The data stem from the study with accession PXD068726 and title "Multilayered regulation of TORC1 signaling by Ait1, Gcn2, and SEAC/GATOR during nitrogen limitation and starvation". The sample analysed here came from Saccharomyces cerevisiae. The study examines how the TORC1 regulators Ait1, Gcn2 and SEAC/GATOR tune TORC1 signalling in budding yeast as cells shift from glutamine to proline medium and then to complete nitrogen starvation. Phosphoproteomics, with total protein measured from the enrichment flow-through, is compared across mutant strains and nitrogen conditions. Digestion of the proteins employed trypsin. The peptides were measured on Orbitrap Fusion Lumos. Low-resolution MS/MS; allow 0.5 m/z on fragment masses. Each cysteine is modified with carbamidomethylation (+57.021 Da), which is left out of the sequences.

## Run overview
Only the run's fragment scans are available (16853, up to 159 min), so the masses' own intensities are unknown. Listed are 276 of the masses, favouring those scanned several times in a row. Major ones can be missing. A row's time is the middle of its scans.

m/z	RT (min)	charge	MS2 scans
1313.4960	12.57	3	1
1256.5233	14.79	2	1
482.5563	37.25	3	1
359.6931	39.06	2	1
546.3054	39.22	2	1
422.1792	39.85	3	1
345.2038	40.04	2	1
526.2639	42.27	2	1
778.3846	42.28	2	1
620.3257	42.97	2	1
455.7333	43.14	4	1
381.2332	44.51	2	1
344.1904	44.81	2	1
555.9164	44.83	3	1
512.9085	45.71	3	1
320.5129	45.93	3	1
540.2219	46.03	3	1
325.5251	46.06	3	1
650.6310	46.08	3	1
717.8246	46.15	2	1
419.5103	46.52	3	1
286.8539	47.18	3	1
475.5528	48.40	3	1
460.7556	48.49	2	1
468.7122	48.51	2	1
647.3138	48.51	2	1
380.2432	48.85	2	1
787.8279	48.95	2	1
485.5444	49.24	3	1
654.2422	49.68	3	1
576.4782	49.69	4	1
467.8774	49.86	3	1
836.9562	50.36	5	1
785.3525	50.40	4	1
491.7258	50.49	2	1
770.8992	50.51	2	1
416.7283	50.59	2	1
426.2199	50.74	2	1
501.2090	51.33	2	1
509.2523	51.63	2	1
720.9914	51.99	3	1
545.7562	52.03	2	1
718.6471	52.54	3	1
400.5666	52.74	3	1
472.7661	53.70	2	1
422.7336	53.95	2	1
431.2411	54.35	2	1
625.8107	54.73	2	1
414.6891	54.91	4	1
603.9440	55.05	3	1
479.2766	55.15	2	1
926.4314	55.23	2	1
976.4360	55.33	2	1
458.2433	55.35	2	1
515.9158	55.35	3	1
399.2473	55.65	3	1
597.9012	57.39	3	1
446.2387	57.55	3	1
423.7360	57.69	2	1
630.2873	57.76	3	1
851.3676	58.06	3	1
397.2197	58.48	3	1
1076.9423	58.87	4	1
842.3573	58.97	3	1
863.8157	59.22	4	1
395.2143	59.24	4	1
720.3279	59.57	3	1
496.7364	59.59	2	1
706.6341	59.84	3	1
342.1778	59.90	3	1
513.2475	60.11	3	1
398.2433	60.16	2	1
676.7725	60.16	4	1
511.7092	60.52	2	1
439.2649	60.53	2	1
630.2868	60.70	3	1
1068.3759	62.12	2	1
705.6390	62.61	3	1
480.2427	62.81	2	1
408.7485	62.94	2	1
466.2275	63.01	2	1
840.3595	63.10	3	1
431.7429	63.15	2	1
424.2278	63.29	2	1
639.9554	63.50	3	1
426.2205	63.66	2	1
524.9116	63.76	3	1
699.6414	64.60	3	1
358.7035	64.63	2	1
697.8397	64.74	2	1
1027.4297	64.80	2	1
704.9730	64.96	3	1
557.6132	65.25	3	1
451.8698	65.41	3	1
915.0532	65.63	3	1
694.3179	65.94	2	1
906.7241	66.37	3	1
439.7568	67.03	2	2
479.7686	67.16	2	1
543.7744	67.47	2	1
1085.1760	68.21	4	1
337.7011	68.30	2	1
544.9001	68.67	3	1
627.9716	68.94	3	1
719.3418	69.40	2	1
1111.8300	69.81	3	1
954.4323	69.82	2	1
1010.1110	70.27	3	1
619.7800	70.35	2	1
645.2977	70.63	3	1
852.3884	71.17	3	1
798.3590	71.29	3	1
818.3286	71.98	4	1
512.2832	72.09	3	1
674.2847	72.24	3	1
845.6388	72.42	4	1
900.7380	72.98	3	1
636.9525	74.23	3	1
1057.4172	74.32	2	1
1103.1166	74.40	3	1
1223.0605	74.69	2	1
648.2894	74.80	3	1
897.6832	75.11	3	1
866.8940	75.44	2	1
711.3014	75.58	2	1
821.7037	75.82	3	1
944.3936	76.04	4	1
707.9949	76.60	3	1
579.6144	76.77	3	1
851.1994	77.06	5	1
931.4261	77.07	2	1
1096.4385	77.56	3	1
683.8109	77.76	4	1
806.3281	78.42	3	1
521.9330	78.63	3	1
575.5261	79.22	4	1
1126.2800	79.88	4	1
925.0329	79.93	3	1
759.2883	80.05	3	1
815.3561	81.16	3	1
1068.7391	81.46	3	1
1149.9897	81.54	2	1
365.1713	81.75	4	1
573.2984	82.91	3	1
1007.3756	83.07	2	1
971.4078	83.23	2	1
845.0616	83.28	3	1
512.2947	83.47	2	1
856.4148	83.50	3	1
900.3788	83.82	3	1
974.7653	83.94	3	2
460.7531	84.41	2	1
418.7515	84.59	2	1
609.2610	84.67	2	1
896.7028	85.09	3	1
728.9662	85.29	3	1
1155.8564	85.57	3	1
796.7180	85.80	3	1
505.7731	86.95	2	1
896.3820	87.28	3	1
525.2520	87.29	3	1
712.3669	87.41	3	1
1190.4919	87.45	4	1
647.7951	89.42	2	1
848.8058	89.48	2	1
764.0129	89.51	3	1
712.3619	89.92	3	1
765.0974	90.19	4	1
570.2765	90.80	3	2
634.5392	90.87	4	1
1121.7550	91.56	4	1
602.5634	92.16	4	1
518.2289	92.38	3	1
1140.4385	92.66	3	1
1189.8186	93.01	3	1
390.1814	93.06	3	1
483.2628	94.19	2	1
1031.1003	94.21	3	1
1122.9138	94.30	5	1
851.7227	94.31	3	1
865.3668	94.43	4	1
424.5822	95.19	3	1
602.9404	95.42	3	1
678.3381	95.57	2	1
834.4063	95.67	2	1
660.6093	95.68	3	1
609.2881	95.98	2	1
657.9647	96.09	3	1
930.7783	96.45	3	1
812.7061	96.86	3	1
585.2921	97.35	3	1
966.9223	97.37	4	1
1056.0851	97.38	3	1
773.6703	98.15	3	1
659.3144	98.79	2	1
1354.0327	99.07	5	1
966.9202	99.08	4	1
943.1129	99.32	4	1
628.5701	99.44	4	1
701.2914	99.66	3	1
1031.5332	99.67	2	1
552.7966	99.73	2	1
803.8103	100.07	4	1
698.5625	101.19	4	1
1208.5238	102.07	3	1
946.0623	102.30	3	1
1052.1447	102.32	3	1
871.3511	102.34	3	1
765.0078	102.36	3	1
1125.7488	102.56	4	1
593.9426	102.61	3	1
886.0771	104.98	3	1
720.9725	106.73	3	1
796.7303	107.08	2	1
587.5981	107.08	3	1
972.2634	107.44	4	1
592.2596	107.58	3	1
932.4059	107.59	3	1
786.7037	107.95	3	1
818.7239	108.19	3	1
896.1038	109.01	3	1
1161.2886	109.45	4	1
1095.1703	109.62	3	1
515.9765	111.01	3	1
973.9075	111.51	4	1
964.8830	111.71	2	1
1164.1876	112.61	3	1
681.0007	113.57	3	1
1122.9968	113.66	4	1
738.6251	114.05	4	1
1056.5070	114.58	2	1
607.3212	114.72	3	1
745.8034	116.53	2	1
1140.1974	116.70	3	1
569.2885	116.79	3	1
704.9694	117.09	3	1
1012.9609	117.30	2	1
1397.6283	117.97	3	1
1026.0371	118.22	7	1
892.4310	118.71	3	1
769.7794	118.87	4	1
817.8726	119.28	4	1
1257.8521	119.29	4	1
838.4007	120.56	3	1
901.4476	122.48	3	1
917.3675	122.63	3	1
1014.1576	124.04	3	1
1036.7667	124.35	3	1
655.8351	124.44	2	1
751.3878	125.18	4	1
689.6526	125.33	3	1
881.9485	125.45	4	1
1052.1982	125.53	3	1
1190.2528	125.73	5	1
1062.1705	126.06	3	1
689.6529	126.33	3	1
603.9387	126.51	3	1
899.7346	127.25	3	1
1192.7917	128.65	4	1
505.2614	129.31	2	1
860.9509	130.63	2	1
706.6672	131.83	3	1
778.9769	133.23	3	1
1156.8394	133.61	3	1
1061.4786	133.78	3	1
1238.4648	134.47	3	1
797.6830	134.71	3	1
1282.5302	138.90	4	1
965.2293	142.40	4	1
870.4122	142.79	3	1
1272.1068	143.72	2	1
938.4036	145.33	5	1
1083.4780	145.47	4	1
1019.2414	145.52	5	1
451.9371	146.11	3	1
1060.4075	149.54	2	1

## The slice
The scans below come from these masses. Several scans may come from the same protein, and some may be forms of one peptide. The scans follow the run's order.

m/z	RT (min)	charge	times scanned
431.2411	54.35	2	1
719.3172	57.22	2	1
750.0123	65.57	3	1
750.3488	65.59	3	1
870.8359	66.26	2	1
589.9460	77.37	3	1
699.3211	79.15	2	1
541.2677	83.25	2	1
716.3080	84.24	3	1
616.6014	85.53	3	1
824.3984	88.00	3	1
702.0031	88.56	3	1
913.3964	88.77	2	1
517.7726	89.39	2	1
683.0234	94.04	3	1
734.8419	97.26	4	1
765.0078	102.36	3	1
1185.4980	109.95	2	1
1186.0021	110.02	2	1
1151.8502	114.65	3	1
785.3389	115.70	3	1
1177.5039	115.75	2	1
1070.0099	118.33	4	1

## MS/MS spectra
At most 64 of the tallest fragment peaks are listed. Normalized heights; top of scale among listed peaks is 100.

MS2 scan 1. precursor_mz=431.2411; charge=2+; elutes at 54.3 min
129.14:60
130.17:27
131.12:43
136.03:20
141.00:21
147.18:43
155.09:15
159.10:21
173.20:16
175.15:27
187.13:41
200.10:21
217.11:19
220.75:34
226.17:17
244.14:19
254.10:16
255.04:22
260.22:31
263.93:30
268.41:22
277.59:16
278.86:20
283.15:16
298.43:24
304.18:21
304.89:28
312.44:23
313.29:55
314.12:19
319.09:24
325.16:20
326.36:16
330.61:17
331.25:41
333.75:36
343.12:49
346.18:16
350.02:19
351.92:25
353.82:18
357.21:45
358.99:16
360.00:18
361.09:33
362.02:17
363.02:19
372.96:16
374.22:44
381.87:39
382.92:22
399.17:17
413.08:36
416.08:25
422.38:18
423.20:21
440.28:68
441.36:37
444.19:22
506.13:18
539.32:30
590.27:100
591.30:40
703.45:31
Interpreted peaks: 147.18 is y1, 260.22 is y2, 374.22 is y3, 590.27 is y5, 703.45 is y6, 159.10 is b2, 129.14 is y1-H2O, 141.00 is b2-H2O, 254.10 is b3-H2O, 131.12 is a2, 244.14 is a3, 422.38 is p-H2O++, 591.30 is y5 isotope
Putative peptide: GTISENLK (prob. 0.98)
Protein: Sulfite reductase [NADPH] subunit beta (MET5, P47169)

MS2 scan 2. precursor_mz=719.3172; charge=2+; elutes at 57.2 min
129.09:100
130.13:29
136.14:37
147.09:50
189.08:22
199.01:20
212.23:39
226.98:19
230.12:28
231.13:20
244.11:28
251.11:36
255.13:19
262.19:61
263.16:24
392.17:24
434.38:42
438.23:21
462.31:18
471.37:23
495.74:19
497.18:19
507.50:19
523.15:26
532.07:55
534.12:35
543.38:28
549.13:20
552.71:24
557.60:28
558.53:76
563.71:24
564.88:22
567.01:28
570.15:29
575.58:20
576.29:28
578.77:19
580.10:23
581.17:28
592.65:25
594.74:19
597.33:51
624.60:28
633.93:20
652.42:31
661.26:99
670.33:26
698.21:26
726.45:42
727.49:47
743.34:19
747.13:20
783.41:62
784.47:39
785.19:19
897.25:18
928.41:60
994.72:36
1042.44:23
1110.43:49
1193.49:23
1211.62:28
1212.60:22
Interpreted peaks: 147.09 is y1, 262.19 is y2, 434.38 is y4, 597.33 is y5, 698.21 is y6, 928.41 is y8, 230.12 is b2, 129.09 is y1-H2O, 244.11 is y2-H2O, 1110.43 is y10-H3PO4, 1211.62 is y11-H3PO4, 212.23 is b2-H2O, 743.34 is b7-H3PO4, 1193.49 is b11-H3PO4, 670.33 is p-H3PO4++, 136.14 is Imm-Y, 1212.60 is y11-H3PO4 isotope
Putative peptide: KTS[+79.9663]ITETYGDDK (prob. 0.95)
Protein: Serine/threonine protein kinase KIN1 (KIN1, P13185)

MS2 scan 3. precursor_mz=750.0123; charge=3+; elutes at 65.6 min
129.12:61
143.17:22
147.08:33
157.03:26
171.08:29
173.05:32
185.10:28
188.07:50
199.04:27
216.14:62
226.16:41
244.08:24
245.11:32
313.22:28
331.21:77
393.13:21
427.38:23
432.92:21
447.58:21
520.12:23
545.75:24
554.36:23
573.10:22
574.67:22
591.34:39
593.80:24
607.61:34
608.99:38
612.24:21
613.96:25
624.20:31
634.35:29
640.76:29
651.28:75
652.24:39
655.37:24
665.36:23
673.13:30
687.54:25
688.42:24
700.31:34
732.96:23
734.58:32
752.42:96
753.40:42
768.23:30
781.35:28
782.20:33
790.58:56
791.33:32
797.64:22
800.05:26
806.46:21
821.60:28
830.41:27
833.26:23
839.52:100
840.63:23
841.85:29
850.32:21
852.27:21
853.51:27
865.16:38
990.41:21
Interpreted peaks: 147.08 is y1, 331.21 is y3, 655.37 is y6, 752.42 is y7, 853.51 is y8, 990.41 is y9, 791.33 is y14++, 839.52 is y15++, 216.14 is b2, 797.64 is b14++, 129.12 is y1-H2O, 313.22 is y3-H2O, 199.04 is b2-NH3, 188.07 is a2, 427.38 is y8++ or y4-H2O, 753.40 is y7 isotope
Putative peptide: NTTSS[+79.9663]PPTS[+79.9663]PKHTPPLNPSK (prob. 0.50) or NTTS[+79.9663]SPPTS[+79.9663]PKHTPPLNPSK (prob. 0.20) or NTTSS[+79.9663]PPT[+79.9663]SPKHTPPLNPSK (prob. 0.05) or NTTS[+79.9663]S[+79.9663]PPTSPKHTPPLNPSK (prob. 0.05) or anything else (prob. 0.20)
Same sequence; the site is what is uncertain.
Protein: Guanine nucleotide-binding protein subunit beta 1 (GPB1, Q08886), if the peptide is right

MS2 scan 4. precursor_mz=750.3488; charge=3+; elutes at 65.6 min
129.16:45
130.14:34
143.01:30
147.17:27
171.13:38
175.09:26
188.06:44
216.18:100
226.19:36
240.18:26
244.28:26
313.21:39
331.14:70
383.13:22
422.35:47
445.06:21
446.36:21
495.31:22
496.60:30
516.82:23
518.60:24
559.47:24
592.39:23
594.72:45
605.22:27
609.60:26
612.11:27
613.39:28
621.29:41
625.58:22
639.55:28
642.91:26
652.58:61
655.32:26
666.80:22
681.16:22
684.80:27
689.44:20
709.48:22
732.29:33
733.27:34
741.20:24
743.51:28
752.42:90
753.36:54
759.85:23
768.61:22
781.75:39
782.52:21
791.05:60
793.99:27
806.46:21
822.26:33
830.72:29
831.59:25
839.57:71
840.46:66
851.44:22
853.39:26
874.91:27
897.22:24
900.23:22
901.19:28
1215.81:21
Interpreted peaks: 147.17 is y1, 331.14 is y3, 445.06 is y4, 655.32 is y6, 752.42 is y7, 853.39 is y8, 1215.81 is y11, 216.18 is b2, 129.16 is y1-H2O, 642.91 is y12-H3PO4++, 516.82 is b10-H3PO4++, 689.44 is b12-H2O++, 188.06 is a2, 830.72 is y14++ or y15-H3PO4++, 753.36 is y7 isotope
Putative peptide: NTTSSPPT[+79.9663]S[+79.9663]PKHTPPLNPSK with an M+1 precursor (prob. 0.35) or NTTSS[+79.9663]PPTS[+79.9663]PKHTPPLNPSK with an M+1 precursor (prob. 0.25) or NTT[+79.9663]SSPPTS[+79.9663]PKHTPPLNPSK with an M+1 precursor (prob. 0.10) or NTTS[+79.9663]SPPTS[+79.9663]PKHTPPLNPSK with an M+1 precursor (prob. 0.10) or anything else (prob. 0.20)
Same sequence; the site is what is uncertain.
Protein: Guanine nucleotide-binding protein subunit beta 1 (GPB1, Q08886)

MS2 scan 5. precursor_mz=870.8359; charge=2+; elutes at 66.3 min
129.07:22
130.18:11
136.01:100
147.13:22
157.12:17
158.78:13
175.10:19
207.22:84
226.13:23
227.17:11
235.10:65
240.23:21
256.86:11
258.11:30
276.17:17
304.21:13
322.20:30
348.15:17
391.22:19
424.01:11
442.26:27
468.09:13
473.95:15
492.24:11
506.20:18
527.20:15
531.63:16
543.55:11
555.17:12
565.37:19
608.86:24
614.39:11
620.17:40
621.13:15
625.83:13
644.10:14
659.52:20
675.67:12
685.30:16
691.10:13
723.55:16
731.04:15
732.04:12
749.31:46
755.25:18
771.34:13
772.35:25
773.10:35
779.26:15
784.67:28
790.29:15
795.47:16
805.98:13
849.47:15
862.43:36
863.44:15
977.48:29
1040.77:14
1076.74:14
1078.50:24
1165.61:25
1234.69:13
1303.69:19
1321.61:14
Interpreted peaks: 147.13 is y1, 276.17 is y2, 506.20 is y4, 620.17 is y5, 749.31 is y6, 862.43 is y7, 977.48 is y8, 1078.50 is y9, 1165.61 is y10, 235.10 is b2, 322.20 is b3, 129.07 is y1-H2O, 1321.61 is y12-H3PO4, 304.21 is b3-H2O, 565.37 is b6-H3PO4, 207.22 is a2, 391.22 is y3 or b4-H2O, 621.13 is y5 isotope, 863.44 is y7 isotope
Putative peptide: YASSS[+79.9663]STDIENDDEK (prob. 0.45) or YASS[+79.9663]SSTDIENDDEK (prob. 0.30) or YASSSS[+79.9663]TDIENDDEK (prob. 0.10) or YAS[+79.9663]SSSTDIENDDEK (prob. 0.10)
Same sequence; the site is what is uncertain.
Protein: DNA damage response protein kinase DUN1 (DUN1, P39009)

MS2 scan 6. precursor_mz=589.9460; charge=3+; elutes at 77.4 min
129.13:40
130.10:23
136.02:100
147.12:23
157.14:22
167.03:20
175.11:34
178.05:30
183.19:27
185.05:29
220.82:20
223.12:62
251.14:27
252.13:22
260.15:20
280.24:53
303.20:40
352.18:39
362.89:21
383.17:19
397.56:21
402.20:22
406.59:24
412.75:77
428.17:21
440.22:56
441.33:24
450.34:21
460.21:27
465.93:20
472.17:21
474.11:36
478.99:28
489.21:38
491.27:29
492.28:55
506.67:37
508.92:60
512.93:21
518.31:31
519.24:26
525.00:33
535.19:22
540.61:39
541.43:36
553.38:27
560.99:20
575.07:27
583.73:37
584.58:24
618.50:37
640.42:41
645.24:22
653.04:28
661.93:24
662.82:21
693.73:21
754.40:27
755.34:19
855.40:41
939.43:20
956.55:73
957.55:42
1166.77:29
Interpreted peaks: 175.11 is y1, 303.20 is y2, 440.22 is y3, 220.82 is y3++, 553.38 is y4, 640.42 is y5, 754.40 is y6, 855.40 is y7, 428.17 is y7++, 956.55 is y8, 478.99 is y8++, 1166.77 is y10, 583.73 is y10++, 506.67 is y13+++, 251.14 is b2, 406.59 is b7++, 157.14 is y1-H2O, 939.43 is y8-NH3, 618.50 is y11-H3PO4++, 661.93 is y12-H3PO4++, 223.12 is a2, 136.02 is Imm-Y, 957.55 is y8 isotope
Putative peptide: YSPSS[+79.9663]PLTTNSIHQR (prob. 0.90) or YSPS[+79.9663]SPLTTNSIHQR (prob. 0.05)
Same sequence; the site is what is uncertain.
Protein: Serine/threonine protein kinase KIN1 (KIN1, P13185)

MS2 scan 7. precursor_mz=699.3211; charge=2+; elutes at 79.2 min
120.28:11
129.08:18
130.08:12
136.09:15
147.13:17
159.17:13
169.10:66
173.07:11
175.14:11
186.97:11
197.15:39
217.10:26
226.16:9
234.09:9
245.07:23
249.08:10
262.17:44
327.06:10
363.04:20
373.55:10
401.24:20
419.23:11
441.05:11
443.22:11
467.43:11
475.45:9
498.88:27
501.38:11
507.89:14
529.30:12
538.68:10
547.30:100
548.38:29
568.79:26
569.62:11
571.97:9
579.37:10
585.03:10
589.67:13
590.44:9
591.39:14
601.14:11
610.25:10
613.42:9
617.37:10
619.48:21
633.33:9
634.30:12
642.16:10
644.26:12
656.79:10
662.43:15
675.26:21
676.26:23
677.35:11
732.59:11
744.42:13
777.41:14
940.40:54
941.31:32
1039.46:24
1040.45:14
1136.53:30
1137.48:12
Interpreted peaks: 147.13 is y1, 547.30 is y5, 662.43 is y6, 777.41 is y7, 940.40 is y8, 1039.46 is y9, 1136.53 is y10, 568.79 is y10++, 129.08 is y1-H2O, 529.30 is y5-H2O, 644.26 is y6-H2O, 245.07 is b2-NH3, 234.09 is a2, 262.17 is y2 or b2, 136.09 is Imm-Y, 548.38 is y5 isotope, 941.31 is y8 isotope, 1040.45 is y9 isotope, 1137.48 is y10 isotope
Putative peptide: FNPVYDDPSTDK (prob. 0.98)
Protein: Sulfite reductase [NADPH] subunit beta (MET5, P47169)

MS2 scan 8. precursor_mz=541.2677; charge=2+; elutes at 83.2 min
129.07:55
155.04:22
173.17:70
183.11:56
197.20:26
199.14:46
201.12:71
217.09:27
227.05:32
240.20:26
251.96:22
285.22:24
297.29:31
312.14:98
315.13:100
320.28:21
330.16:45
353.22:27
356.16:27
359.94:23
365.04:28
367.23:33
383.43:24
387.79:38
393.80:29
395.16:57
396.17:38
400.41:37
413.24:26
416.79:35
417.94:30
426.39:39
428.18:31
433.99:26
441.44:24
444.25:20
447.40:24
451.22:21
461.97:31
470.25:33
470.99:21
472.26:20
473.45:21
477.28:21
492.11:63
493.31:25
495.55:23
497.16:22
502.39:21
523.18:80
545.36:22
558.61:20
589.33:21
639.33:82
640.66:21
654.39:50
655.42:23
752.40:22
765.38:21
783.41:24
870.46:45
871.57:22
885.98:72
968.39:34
Interpreted peaks: 413.24 is y3, 639.33 is y5, 320.28 is y5++, 752.40 is y6, 441.44 is y7++, 968.39 is y8, 201.12 is b2, 330.16 is b3, 129.07 is y1-H2O, 315.13 is y3-H3PO4, 444.25 is y4-H3PO4, 654.39 is y6-H3PO4, 783.41 is y7-H3PO4, 870.46 is y8-H3PO4, 183.11 is b2-H2O, 312.14 is b3-H2O, 173.17 is a2, 492.11 is p-H3PO4++, 655.42 is y6-H3PO4 isotope, 871.57 is y8-H3PO4 isotope
Putative peptide: LSEIPES[+79.9663]VK (prob. 0.99)
Protein: Serine/threonine protein kinase KIN1 (KIN1, P13185)

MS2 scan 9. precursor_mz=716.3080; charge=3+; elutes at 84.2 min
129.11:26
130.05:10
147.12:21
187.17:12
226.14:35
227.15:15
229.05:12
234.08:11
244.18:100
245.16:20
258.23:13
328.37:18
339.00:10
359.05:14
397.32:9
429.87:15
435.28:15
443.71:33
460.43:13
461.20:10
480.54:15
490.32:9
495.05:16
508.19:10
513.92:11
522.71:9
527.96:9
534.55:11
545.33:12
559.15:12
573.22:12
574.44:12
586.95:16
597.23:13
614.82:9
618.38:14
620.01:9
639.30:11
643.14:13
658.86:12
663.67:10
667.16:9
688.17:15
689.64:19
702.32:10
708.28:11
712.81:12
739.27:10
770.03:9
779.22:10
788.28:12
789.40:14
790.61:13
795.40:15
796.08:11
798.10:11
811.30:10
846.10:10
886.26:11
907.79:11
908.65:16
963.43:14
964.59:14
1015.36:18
Interpreted peaks: 147.12 is y1, 244.18 is y2, 573.22 is y5, 688.17 is y6, 789.40 is y7, 963.43 is y9, 811.30 is y15++, 639.30 is b5, 435.28 is b7++, 129.11 is y1-H2O, 443.71 is b8-H3PO4++, 1015.36 is b9-H3PO4, 795.40 is b15-H3PO4++, 226.14 is y2-H2O or b2-H2O, 359.05 is b3 or y3, 508.19 is b9-H3PO4++ or b4-H2O, 846.10 is b16-H3PO4++ or y16-H3PO4++
Putative peptide: KDDS[+79.9663]ITEDEASSTDLTDPK (prob. 0.55) or KDDSIT[+79.9663]EDEASSTDLTDPK (prob. 0.40)
Same sequence; the site is what is uncertain.
Protein: Stress response protein NST1 (NST1, P53935)

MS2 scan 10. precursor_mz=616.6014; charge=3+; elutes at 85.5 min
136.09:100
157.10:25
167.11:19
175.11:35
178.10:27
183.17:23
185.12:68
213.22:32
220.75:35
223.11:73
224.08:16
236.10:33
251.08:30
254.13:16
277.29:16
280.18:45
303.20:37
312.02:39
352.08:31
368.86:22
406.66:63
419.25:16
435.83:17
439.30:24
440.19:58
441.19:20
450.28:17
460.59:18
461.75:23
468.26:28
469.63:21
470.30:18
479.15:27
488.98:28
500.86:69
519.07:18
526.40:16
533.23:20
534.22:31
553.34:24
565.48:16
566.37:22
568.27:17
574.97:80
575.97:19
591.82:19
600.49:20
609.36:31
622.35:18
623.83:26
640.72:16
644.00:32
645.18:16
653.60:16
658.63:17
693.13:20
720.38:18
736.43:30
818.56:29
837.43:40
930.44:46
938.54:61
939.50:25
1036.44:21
Against scan 6, the neutral mass is about 79.97 Da heavier. Shared peaks include scan 6's b2, b7++, y1, y2, y3, y3++ and y4. Moved by the same mass, divided by the ion's charge: scan 6's y5 to 720.38, y7++ to 468.26, y8 to 1036.44, y8++ to 519.07, y10++ to 623.83.
Interpreted peaks: 175.11 is y1, 303.20 is y2, 440.19 is y3, 220.75 is y3++, 553.34 is y4, 277.29 is y4++, 720.38 is y5, 468.26 is y7++, 1036.44 is y8, 519.07 is y8++, 623.83 is y10++, 251.08 is b2, 406.66 is b7++, 837.43 is b14++, 157.10 is y1-H2O, 622.35 is y5-H3PO4, 736.43 is y6-H3PO4, 368.86 is y6-H3PO4++, 419.25 is y7-H3PO4++, 526.40 is y9-H3PO4++, 223.11 is a2, 500.86 is y12+++ or y13-H3PO4+++, 574.97 is y10-H3PO4++ or y9++, 136.09 is Imm-Y, 441.19 is y3 isotope
Putative peptide: YSPSS[+79.9663]PLTTNS[+79.9663]IHQR (prob. 0.65) or YSPS[+79.9663]SPLTTNS[+79.9663]IHQR (prob. 0.15) or YS[+79.9663]PSSPLTTNS[+79.9663]IHQR (prob. 0.15)
Same sequence; the site is what is uncertain.
Protein: Serine/threonine protein kinase KIN1 (KIN1, P13185)

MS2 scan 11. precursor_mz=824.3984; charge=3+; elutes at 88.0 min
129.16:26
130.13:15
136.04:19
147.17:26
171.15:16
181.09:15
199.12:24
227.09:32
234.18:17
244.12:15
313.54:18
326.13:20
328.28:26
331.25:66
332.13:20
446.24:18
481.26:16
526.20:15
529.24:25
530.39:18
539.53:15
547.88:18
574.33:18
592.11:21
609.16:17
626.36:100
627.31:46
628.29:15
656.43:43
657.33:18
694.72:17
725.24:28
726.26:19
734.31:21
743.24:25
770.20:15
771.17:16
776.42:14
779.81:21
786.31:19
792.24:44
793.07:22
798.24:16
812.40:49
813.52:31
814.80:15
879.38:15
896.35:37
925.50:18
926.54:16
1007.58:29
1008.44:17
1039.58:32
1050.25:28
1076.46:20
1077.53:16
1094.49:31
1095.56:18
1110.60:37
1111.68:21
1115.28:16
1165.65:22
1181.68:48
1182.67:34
Interpreted peaks: 529.24 is y5, 626.36 is y6, 812.40 is y8, 925.50 is y9, 896.35 is b8, 725.24 is b14-H3PO4++ or y7, 627.31 is y6 isotope, 813.52 is y8 isotope
Putative peptide: TNVTHNNDPSTS[+79.9663]PTISVPPGVTR (prob. 0.50) or TNVTHNNDPSTSPT[+79.9663]ISVPPGVTR (prob. 0.20) or TNVTHNNDPS[+79.9663]TSPTISVPPGVTR (prob. 0.10) or TNVTHNNDPST[+79.9663]SPTISVPPGVTR (prob. 0.10)
Same sequence; the site is what is uncertain.
Protein: SWI5-dependent HO expression protein 3 (SHE3, P38272)

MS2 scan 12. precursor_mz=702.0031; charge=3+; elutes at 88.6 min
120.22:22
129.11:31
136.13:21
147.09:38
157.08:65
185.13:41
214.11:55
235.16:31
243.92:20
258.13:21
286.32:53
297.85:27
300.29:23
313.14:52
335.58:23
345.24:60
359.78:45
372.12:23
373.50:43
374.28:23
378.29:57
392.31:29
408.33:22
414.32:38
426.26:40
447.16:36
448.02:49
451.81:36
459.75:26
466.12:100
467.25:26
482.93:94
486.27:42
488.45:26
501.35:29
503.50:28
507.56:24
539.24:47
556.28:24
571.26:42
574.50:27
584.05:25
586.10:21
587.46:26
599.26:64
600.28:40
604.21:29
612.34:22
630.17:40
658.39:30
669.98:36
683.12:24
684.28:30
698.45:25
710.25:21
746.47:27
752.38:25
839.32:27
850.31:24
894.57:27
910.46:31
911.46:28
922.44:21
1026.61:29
Interpreted peaks: 147.09 is y1, 345.24 is y3, 599.26 is y5, 300.29 is y5++, 587.46 is y10++, 185.13 is b2, 556.28 is b5, 335.58 is b6++, 392.31 is b7++, 539.24 is b9++, 129.11 is y1-H2O, 414.32 is y4-H3PO4, 501.35 is y5-H3PO4, 710.25 is y6-H2O, 157.08 is a2, 120.22 is Imm-F
Putative peptide: LAPHHNIFM[+15.9949]ANLESS[+79.9663]PTK with an M+1 precursor (prob. 0.85) or LAPHHNIFM[+15.9949]ANLES[+79.9663]SPTK with an M+1 precursor (prob. 0.05)
Same sequence; the site is what is uncertain.
Protein: SWI5-dependent HO expression protein 3 (SHE3, P38272)

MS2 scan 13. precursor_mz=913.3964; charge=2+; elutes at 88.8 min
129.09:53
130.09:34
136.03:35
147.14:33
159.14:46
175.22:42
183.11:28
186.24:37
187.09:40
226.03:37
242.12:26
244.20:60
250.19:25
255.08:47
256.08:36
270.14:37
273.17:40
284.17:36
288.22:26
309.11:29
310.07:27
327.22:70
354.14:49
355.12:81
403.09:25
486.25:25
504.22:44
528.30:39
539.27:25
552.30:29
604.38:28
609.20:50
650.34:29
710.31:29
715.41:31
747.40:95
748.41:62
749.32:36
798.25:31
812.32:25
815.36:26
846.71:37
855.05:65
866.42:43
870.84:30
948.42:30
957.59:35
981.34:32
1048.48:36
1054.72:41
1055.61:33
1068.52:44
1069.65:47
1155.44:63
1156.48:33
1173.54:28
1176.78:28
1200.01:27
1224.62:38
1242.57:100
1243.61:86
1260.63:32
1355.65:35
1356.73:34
Interpreted peaks: 175.22 is y1, 552.30 is y4, 609.20 is y5, 710.31 is y6, 186.24 is b2, 273.17 is b3, 948.42 is b10, 866.42 is y8-H3PO4, 981.34 is y9-H3PO4, 1068.52 is y10-H3PO4, 1155.44 is y11-H3PO4, 1242.57 is y12-H3PO4, 1355.65 is y13-H3PO4, 255.08 is b3-H2O, 354.14 is b4-H2O, 355.12 is b4-NH3, 1156.48 is y11-H3PO4 isotope, 1243.61 is y12-H3PO4 isotope, 1356.73 is y13-H3PO4 isotope
Putative peptide: QGSVISSSDSS[+79.9663]TGFTER with an M+1 precursor (prob. 0.70) or QGSVISSSDS[+79.9663]STGFTER with an M+1 precursor (prob. 0.20)
Same sequence; the site is what is uncertain.
Protein: Guanine nucleotide-binding protein subunit beta 1 (GPB1, Q08886)

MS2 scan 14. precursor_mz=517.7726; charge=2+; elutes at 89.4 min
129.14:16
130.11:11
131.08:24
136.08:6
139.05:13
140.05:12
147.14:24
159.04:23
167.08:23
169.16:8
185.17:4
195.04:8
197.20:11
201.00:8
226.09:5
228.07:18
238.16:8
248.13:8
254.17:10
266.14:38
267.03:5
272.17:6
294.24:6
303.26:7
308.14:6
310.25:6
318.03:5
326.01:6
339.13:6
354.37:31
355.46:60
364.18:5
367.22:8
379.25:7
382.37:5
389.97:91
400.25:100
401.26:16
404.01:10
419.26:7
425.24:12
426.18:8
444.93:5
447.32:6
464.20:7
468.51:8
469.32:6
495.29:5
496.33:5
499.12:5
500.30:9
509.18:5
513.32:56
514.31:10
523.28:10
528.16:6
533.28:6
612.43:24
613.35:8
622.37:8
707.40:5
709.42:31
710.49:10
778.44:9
Interpreted peaks: 147.14 is y1, 303.26 is y3, 400.25 is y4, 513.32 is y5, 612.43 is y6, 709.42 is y7, 355.46 is y7++, 159.04 is b2, 326.01 is b3, 129.14 is y1-H2O, 495.29 is y5-H2O, 778.44 is y8-H3PO4, 389.97 is y8-H3PO4++, 425.24 is y9-H3PO4++, 228.07 is b3-H3PO4, 308.14 is b3-H2O, 131.08 is a2, 401.26 is y4 isotope, 514.31 is y5 isotope, 613.35 is y6 isotope, 710.49 is y7 isotope
Putative peptide: SAS[+79.9663]PVLPGVK (prob. 0.98)
Protein: SWI5-dependent HO expression protein 3 (SHE3, P38272)

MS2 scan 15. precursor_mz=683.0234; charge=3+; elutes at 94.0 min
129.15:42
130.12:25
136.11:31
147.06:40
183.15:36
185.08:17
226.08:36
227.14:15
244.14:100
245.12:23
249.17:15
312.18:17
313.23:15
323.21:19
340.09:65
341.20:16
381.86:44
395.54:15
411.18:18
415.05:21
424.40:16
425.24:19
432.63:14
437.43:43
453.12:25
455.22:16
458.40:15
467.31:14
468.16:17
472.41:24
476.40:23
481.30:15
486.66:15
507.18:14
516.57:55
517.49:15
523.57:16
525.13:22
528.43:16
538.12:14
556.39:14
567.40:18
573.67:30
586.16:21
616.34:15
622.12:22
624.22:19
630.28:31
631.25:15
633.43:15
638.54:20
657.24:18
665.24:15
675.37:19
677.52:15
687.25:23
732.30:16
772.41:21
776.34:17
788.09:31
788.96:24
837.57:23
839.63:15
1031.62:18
Interpreted peaks: 147.06 is y1, 244.14 is y2, 675.37 is y7, 788.09 is y8, 573.67 is b9++, 630.28 is b10++, 516.57 is b13+++, 226.08 is y2-H2O, 657.24 is y7-H2O, 476.40 is b8-H3PO4++, 129.15 is a1 or y1-H2O, 525.13 is b8++ or b9-H3PO4++, 136.11 is Imm-Y
Putative peptide: RRS[+79.9663]FYTASPLLSSGSIPK (prob. 0.30) or RRSFYT[+79.9663]ASPLLSSGSIPK (prob. 0.25) or RRSFYTAS[+79.9663]PLLSSGSIPK (prob. 0.20) or RRSFY[+79.9663]TASPLLSSGSIPK (prob. 0.20)
Same sequence; the site is what is uncertain.
Protein: SWI5-dependent HO expression protein 3 (SHE3, P38272)

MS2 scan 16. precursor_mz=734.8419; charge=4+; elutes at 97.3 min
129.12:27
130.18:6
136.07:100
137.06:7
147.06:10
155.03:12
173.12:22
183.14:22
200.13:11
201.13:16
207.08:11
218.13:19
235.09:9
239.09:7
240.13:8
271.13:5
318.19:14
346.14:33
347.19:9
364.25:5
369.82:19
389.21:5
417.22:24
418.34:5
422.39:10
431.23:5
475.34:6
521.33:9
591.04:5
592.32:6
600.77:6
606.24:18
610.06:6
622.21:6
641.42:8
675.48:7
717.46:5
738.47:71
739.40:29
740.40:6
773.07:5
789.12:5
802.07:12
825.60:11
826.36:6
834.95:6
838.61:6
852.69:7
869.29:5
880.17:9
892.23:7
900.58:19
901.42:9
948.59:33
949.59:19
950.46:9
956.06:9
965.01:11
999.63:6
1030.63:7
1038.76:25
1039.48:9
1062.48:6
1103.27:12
Interpreted peaks: 147.06 is y1, 218.13 is y2, 431.23 is y4, 641.42 is y6, 738.47 is y7, 369.82 is y7++, 948.59 is y9, 201.13 is b2, 364.25 is b3, 129.12 is y1-H2O, 200.13 is y2-H2O, 900.58 is y17-H3PO4++, 965.01 is y18-H3PO4++, 1038.76 is y19-H3PO4++, 346.14 is b3-H2O, 417.22 is b4-H2O, 173.12 is a2, 136.07 is Imm-Y, 418.34 is b4-H2O isotope, 739.40 is y7 isotope
Putative peptide: EAYAAQKFEGS[+79.9663]DDDENHPLPPLNVAK with an M+1 precursor (prob. 0.90)
Protein: Serine/threonine protein kinase KIN1 (KIN1, P13185)

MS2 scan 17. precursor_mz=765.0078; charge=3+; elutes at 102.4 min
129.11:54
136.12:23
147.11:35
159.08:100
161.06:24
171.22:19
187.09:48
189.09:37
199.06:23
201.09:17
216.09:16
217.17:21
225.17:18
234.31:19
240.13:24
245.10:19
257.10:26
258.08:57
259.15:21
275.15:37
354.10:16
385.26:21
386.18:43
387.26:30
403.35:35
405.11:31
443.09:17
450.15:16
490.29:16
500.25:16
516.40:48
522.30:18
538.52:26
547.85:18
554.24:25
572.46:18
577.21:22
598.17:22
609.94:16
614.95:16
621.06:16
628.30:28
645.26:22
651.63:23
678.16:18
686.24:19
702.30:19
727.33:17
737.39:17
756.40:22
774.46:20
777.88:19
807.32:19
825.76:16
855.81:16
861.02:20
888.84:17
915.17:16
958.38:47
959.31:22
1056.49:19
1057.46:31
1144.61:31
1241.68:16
Interpreted peaks: 147.11 is y1, 275.15 is y2, 403.35 is y3, 516.40 is y4, 645.26 is y5, 774.46 is y6, 1056.49 is y8, 888.84 is y15++, 189.09 is b2, 405.11 is b4, 129.11 is y1-H2O, 385.26 is y3-H2O, 386.18 is y3-NH3, 628.30 is y5-NH3, 756.40 is y6-H2O, 958.38 is y8-H3PO4, 1057.46 is y9-H3PO4, 258.08 is b3-H2O, 500.25 is b5-H2O, 161.06 is a2, 490.29 is a5, 959.31 is y8-H3PO4 isotope
Putative peptide: TSSEISANFNSVS[+79.9663]DEELQQK (prob. 0.95)
Protein: Stress response protein NST1 (NST1, P53935)

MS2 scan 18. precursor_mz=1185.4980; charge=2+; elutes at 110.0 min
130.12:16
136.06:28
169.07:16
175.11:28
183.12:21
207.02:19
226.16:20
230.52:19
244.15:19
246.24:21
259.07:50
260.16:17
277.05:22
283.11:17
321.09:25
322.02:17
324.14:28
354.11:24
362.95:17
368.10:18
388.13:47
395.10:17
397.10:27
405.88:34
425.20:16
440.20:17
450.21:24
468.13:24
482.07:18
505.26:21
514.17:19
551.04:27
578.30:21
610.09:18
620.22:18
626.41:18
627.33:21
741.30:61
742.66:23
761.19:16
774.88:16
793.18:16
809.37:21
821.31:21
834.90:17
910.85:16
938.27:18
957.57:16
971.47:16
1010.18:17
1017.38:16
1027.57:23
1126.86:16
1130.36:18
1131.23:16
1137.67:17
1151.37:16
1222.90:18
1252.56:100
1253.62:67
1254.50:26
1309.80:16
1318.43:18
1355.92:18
Interpreted peaks: 175.11 is y1, 450.21 is y3, 578.30 is y4, 741.30 is y5, 1027.57 is y8, 1252.56 is y10, 809.37 is y13++, 277.05 is b2, 1017.38 is b8, 259.07 is b2-H2O, 388.13 is b3-H2O, 136.06 is Imm-Y, 1253.62 is y10 isotope
Putative peptide: EM[+15.9949]EYALS[+79.9663]PTPQGNDYQQFR (prob. 0.80) or EM[+15.9949]EYALSPT[+79.9663]PQGNDYQQFR (prob. 0.20)
Same sequence; the site is what is uncertain.
Protein: Serine/threonine protein kinase KIN1 (KIN1, P13185)

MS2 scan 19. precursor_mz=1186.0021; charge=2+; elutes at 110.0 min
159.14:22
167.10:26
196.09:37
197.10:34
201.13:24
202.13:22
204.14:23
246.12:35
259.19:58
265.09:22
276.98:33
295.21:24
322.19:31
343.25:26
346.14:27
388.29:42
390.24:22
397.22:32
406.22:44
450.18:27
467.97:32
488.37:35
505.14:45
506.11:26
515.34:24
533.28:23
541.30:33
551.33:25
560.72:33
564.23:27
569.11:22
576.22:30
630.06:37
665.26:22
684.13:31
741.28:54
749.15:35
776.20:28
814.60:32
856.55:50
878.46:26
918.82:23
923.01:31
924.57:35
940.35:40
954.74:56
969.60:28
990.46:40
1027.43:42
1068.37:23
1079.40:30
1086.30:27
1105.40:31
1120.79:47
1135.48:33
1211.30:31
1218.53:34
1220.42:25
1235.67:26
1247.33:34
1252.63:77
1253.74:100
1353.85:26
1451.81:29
Interpreted peaks: 322.19 is y2, 450.18 is y3, 741.28 is y5, 856.55 is y6, 1027.43 is y8, 1252.63 is y10, 1353.85 is y11, 276.98 is b2, 406.22 is b3, 569.11 is b4, 1235.67 is y10-NH3, 259.19 is b2-H2O, 551.33 is b4-H2O
Putative peptide: EM[+15.9949]EYALS[+79.9663]PTPQGNDYQQFR with an M+1 precursor (prob. 0.85) or EM[+15.9949]EYALSPT[+79.9663]PQGNDYQQFR with an M+1 precursor (prob. 0.15)
Same sequence; the site is what is uncertain.
Protein: Serine/threonine protein kinase KIN1 (KIN1, P13185)

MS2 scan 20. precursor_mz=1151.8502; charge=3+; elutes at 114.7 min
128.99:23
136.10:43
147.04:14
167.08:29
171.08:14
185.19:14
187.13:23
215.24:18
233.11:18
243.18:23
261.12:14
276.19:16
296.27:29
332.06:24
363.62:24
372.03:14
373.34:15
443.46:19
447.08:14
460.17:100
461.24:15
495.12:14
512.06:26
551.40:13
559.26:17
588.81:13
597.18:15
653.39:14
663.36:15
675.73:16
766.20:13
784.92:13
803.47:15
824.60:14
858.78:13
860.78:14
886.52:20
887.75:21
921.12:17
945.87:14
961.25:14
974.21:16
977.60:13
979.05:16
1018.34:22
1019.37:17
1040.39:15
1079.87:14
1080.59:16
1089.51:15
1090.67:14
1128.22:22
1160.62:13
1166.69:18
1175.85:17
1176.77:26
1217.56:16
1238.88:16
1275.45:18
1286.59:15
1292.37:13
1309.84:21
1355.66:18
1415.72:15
Interpreted peaks: 147.04 is y1, 276.19 is y2, 460.17 is y4, 1018.34 is y10, 559.26 is y11++, 1175.85 is y21++, 1275.45 is y23++, 261.12 is b2, 128.99 is y1-H2O, 372.03 is b3-H2O, 1286.59 is b12-H3PO4, 233.11 is a2, 1217.56 is b21-H3PO4++ or y22-H2O++, 1309.84 is b22++ or y24-H3PO4++, 136.10 is Imm-Y, 461.24 is y4 isotope, 1019.37 is y10 isotope
Putative peptide: EMEYALS[+79.9663]PTPQGNDYQQFRVPSTTGDPSEK with an M+1 precursor (prob. 0.40) or EMEY[+79.9663]ALSPTPQGNDYQQFRVPSTTGDPSEK with an M+1 precursor (prob. 0.10) or EMEYALSPT[+79.9663]PQGNDYQQFRVPSTTGDPSEK with an M+1 precursor (prob. 0.10) or anything else (prob. 0.40)
Same sequence; the site is what is uncertain.
Protein: Serine/threonine protein kinase KIN1 (KIN1, P13185), if the peptide is right

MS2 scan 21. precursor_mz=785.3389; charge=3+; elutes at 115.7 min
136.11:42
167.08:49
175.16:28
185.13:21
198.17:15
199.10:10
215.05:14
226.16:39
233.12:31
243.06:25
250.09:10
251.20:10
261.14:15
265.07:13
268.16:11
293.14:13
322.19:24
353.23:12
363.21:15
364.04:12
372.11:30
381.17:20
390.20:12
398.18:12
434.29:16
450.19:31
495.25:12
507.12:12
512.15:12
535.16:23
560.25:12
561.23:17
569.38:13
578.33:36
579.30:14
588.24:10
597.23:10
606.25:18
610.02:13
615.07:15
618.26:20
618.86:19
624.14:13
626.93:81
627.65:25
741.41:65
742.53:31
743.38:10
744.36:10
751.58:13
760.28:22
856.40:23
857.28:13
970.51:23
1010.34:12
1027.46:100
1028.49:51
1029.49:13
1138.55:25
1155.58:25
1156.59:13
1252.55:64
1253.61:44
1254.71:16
Interpreted peaks: 175.16 is y1, 322.19 is y2, 450.19 is y3, 578.33 is y4, 741.41 is y5, 856.40 is y6, 970.51 is y7, 1027.46 is y8, 1155.58 is y9, 1252.55 is y10, 626.93 is y10++, 261.14 is b2, 390.20 is b3, 624.14 is b5, 1138.55 is y9-NH3, 569.38 is y9-H2O++, 243.06 is b2-H2O, 372.11 is b3-H2O, 535.16 is b4-H2O, 606.25 is b5-H2O, 233.12 is a2, 136.11 is Imm-Y, 579.30 is y4 isotope, 742.53 is y5 isotope, 857.28 is y6 isotope, 1028.49 is y8 isotope, 1156.59 is y9 isotope, 1253.61 is y10 isotope
Putative peptide: EMEYALS[+79.9663]PTPQGNDYQQFR (prob. 0.75) or EMEYALSPT[+79.9663]PQGNDYQQFR (prob. 0.20)
Same sequence; the site is what is uncertain.
Protein: Serine/threonine protein kinase KIN1 (KIN1, P13185)

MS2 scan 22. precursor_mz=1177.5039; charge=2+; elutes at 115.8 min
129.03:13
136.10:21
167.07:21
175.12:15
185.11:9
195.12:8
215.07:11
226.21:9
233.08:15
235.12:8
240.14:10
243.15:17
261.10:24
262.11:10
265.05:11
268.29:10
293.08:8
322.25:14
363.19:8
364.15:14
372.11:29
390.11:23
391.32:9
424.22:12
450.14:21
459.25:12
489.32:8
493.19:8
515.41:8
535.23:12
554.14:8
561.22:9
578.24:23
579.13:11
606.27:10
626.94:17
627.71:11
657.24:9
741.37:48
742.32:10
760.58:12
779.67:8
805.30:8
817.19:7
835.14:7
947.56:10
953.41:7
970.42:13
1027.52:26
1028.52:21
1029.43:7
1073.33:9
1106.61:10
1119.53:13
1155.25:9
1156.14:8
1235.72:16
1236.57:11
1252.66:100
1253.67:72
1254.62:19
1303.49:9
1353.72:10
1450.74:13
Interpreted peaks: 175.12 is y1, 322.25 is y2, 450.14 is y3, 578.24 is y4, 741.37 is y5, 970.42 is y7, 1027.52 is y8, 1252.66 is y10, 626.94 is y10++, 1353.72 is y11, 1450.74 is y12, 261.10 is b2, 390.11 is b3, 561.22 is y4-NH3, 953.41 is y7-NH3, 760.58 is y13-H3PO4++, 817.19 is y14-H3PO4++, 243.15 is b2-H2O, 372.11 is b3-H2O, 535.23 is b4-H2O, 606.27 is b5-H2O, 233.08 is a2, 136.10 is Imm-Y, 579.13 is y4 isotope, 742.32 is y5 isotope, 1028.52 is y8 isotope, 1253.67 is y10 isotope
Putative peptide: EMEYALS[+79.9663]PTPQGNDYQQFR (prob. 0.99)
Protein: Serine/threonine protein kinase KIN1 (KIN1, P13185)

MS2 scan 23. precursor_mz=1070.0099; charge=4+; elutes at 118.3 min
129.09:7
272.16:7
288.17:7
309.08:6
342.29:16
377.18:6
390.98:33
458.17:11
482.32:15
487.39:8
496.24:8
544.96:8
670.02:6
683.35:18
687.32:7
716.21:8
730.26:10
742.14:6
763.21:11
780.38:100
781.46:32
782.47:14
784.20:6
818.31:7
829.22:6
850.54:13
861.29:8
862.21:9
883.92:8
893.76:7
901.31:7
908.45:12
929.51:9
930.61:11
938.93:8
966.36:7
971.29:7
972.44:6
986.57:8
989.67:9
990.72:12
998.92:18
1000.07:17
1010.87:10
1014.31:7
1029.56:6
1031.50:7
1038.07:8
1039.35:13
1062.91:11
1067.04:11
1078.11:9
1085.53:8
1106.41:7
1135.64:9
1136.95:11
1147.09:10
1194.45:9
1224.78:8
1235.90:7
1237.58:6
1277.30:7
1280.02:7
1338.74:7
Interpreted peaks: 272.16 is y2, 487.39 is y4, 683.35 is y6, 342.29 is y6++, 780.38 is y7, 390.98 is y7++, 1194.45 is y11, 908.45 is y16++, 288.17 is b3, 998.92 is b18++, 687.32 is b6-NH3, 986.57 is b9-NH3, 781.46 is y7 isotope
Putative peptide: SISPYRQGNGDHKIDDLVGS[+79.9663]PGSTDYLEDDAIPPVTNPR with an M+1 precursor (prob. 0.30) or SISPY[+79.9663]RQGNGDHKIDDLVGSPGSTDYLEDDAIPPVTNPR with an M+1 precursor (prob. 0.15) or SISPYRQGNGDHKIDDLVGSPGS[+79.9663]TDYLEDDAIPPVTNPR with an M+1 precursor (prob. 0.10) or SIS[+79.9663]PYRQGNGDHKIDDLVGSPGSTDYLEDDAIPPVTNPR with an M+1 precursor (prob. 0.10) or anything else (prob. 0.35)
Same sequence; the site is what is uncertain.
Protein: Guanine nucleotide-binding protein subunit beta 1 (GPB1, Q08886), if the peptide is right

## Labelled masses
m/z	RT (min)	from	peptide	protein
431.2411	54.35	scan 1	GTISENLK	MET5
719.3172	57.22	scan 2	KTS[+79.9663]ITETYGDDK	KIN1
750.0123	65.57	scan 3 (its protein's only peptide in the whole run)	NTTSS[+79.9663]PPTS[+79.9663]PKHTPPLNPSK (only a guess)	GPB1, if the peptide is right (rests on one peptide)
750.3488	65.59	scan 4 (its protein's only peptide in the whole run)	NTTSSPPT[+79.9663]S[+79.9663]PKHTPPLNPSK with an M+1 precursor (site uncertain)	GPB1 (rests on one peptide)
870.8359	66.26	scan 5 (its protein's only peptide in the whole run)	YASSS[+79.9663]STDIENDDEK (site uncertain)	DUN1 (rests on one peptide)
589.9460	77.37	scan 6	YSPSS[+79.9663]PLTTNSIHQR (site uncertain)	KIN1
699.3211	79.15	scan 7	FNPVYDDPSTDK	MET5
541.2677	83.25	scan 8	LSEIPES[+79.9663]VK	KIN1
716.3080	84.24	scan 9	KDDS[+79.9663]ITEDEASSTDLTDPK (site uncertain)	NST1
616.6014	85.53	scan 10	YSPSS[+79.9663]PLTTNS[+79.9663]IHQR (site uncertain)	KIN1
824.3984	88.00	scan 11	TNVTHNNDPSTS[+79.9663]PTISVPPGVTR (site uncertain)	SHE3
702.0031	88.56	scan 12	LAPHHNIFM[+15.9949]ANLESS[+79.9663]PTK with an M+1 precursor (site uncertain)	SHE3
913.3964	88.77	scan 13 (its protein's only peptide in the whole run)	QGSVISSSDSS[+79.9663]TGFTER with an M+1 precursor (site uncertain)	GPB1 (rests on one peptide)
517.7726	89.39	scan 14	SAS[+79.9663]PVLPGVK	SHE3
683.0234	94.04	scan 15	RRS[+79.9663]FYTASPLLSSGSIPK (site uncertain)	SHE3
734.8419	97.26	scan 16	EAYAAQKFEGS[+79.9663]DDDENHPLPPLNVAK with an M+1 precursor	KIN1
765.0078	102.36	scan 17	TSSEISANFNSVS[+79.9663]DEELQQK	NST1
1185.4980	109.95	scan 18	EM[+15.9949]EYALS[+79.9663]PTPQGNDYQQFR (site uncertain)	KIN1
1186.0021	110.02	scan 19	EM[+15.9949]EYALS[+79.9663]PTPQGNDYQQFR with an M+1 precursor (site uncertain)	KIN1
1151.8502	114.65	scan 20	EMEYALS[+79.9663]PTPQGNDYQQFRVPSTTGDPSEK with an M+1 precursor (only a guess)	KIN1, if the peptide is right
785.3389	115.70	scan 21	EMEYALS[+79.9663]PTPQGNDYQQFR (site uncertain)	KIN1
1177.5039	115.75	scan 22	EMEYALS[+79.9663]PTPQGNDYQQFR	KIN1
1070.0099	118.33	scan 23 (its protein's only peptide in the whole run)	SISPYRQGNGDHKIDDLVGS[+79.9663]PGSTDYLEDDAIPPVTNPR with an M+1 precursor (only a guess)	GPB1, if the peptide is right (rests on one peptide)

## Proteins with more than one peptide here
- Scans 1 and 7: 2 peptides of Sulfite reductase [NADPH] subunit beta (MET5, P47169). These scans cover residues 601-612 and 862-869 of its 1442 residues.
- Scans 2, 6, 8, 10, 16, 18, 19, 21 and 22: 5 peptides of Serine/threonine protein kinase KIN1 (KIN1, P13185). These scans cover residues 528-536, 606-624, 754-779 and 969-995 of its 1064 residues. Scan 20 may belong here too.
- Scans 4 and 13: 2 peptides of Guanine nucleotide-binding protein subunit beta 1 (GPB1, Q08886). These scans cover residues 89-105 and 688-707 of its 897 residues. Scans 3 and 23 may belong here too.
- Scans 9 and 17: 2 peptides of Stress response protein NST1 (NST1, P53935). These scans cover residues 254-273 and 335-353 of its 1240 residues.
- Scans 11, 12, 14 and 15: 4 peptides of SWI5-dependent HO expression protein 3 (SHE3, P38272). These scans cover residues 14-31, 341-368 and 383-405 of its 425 residues.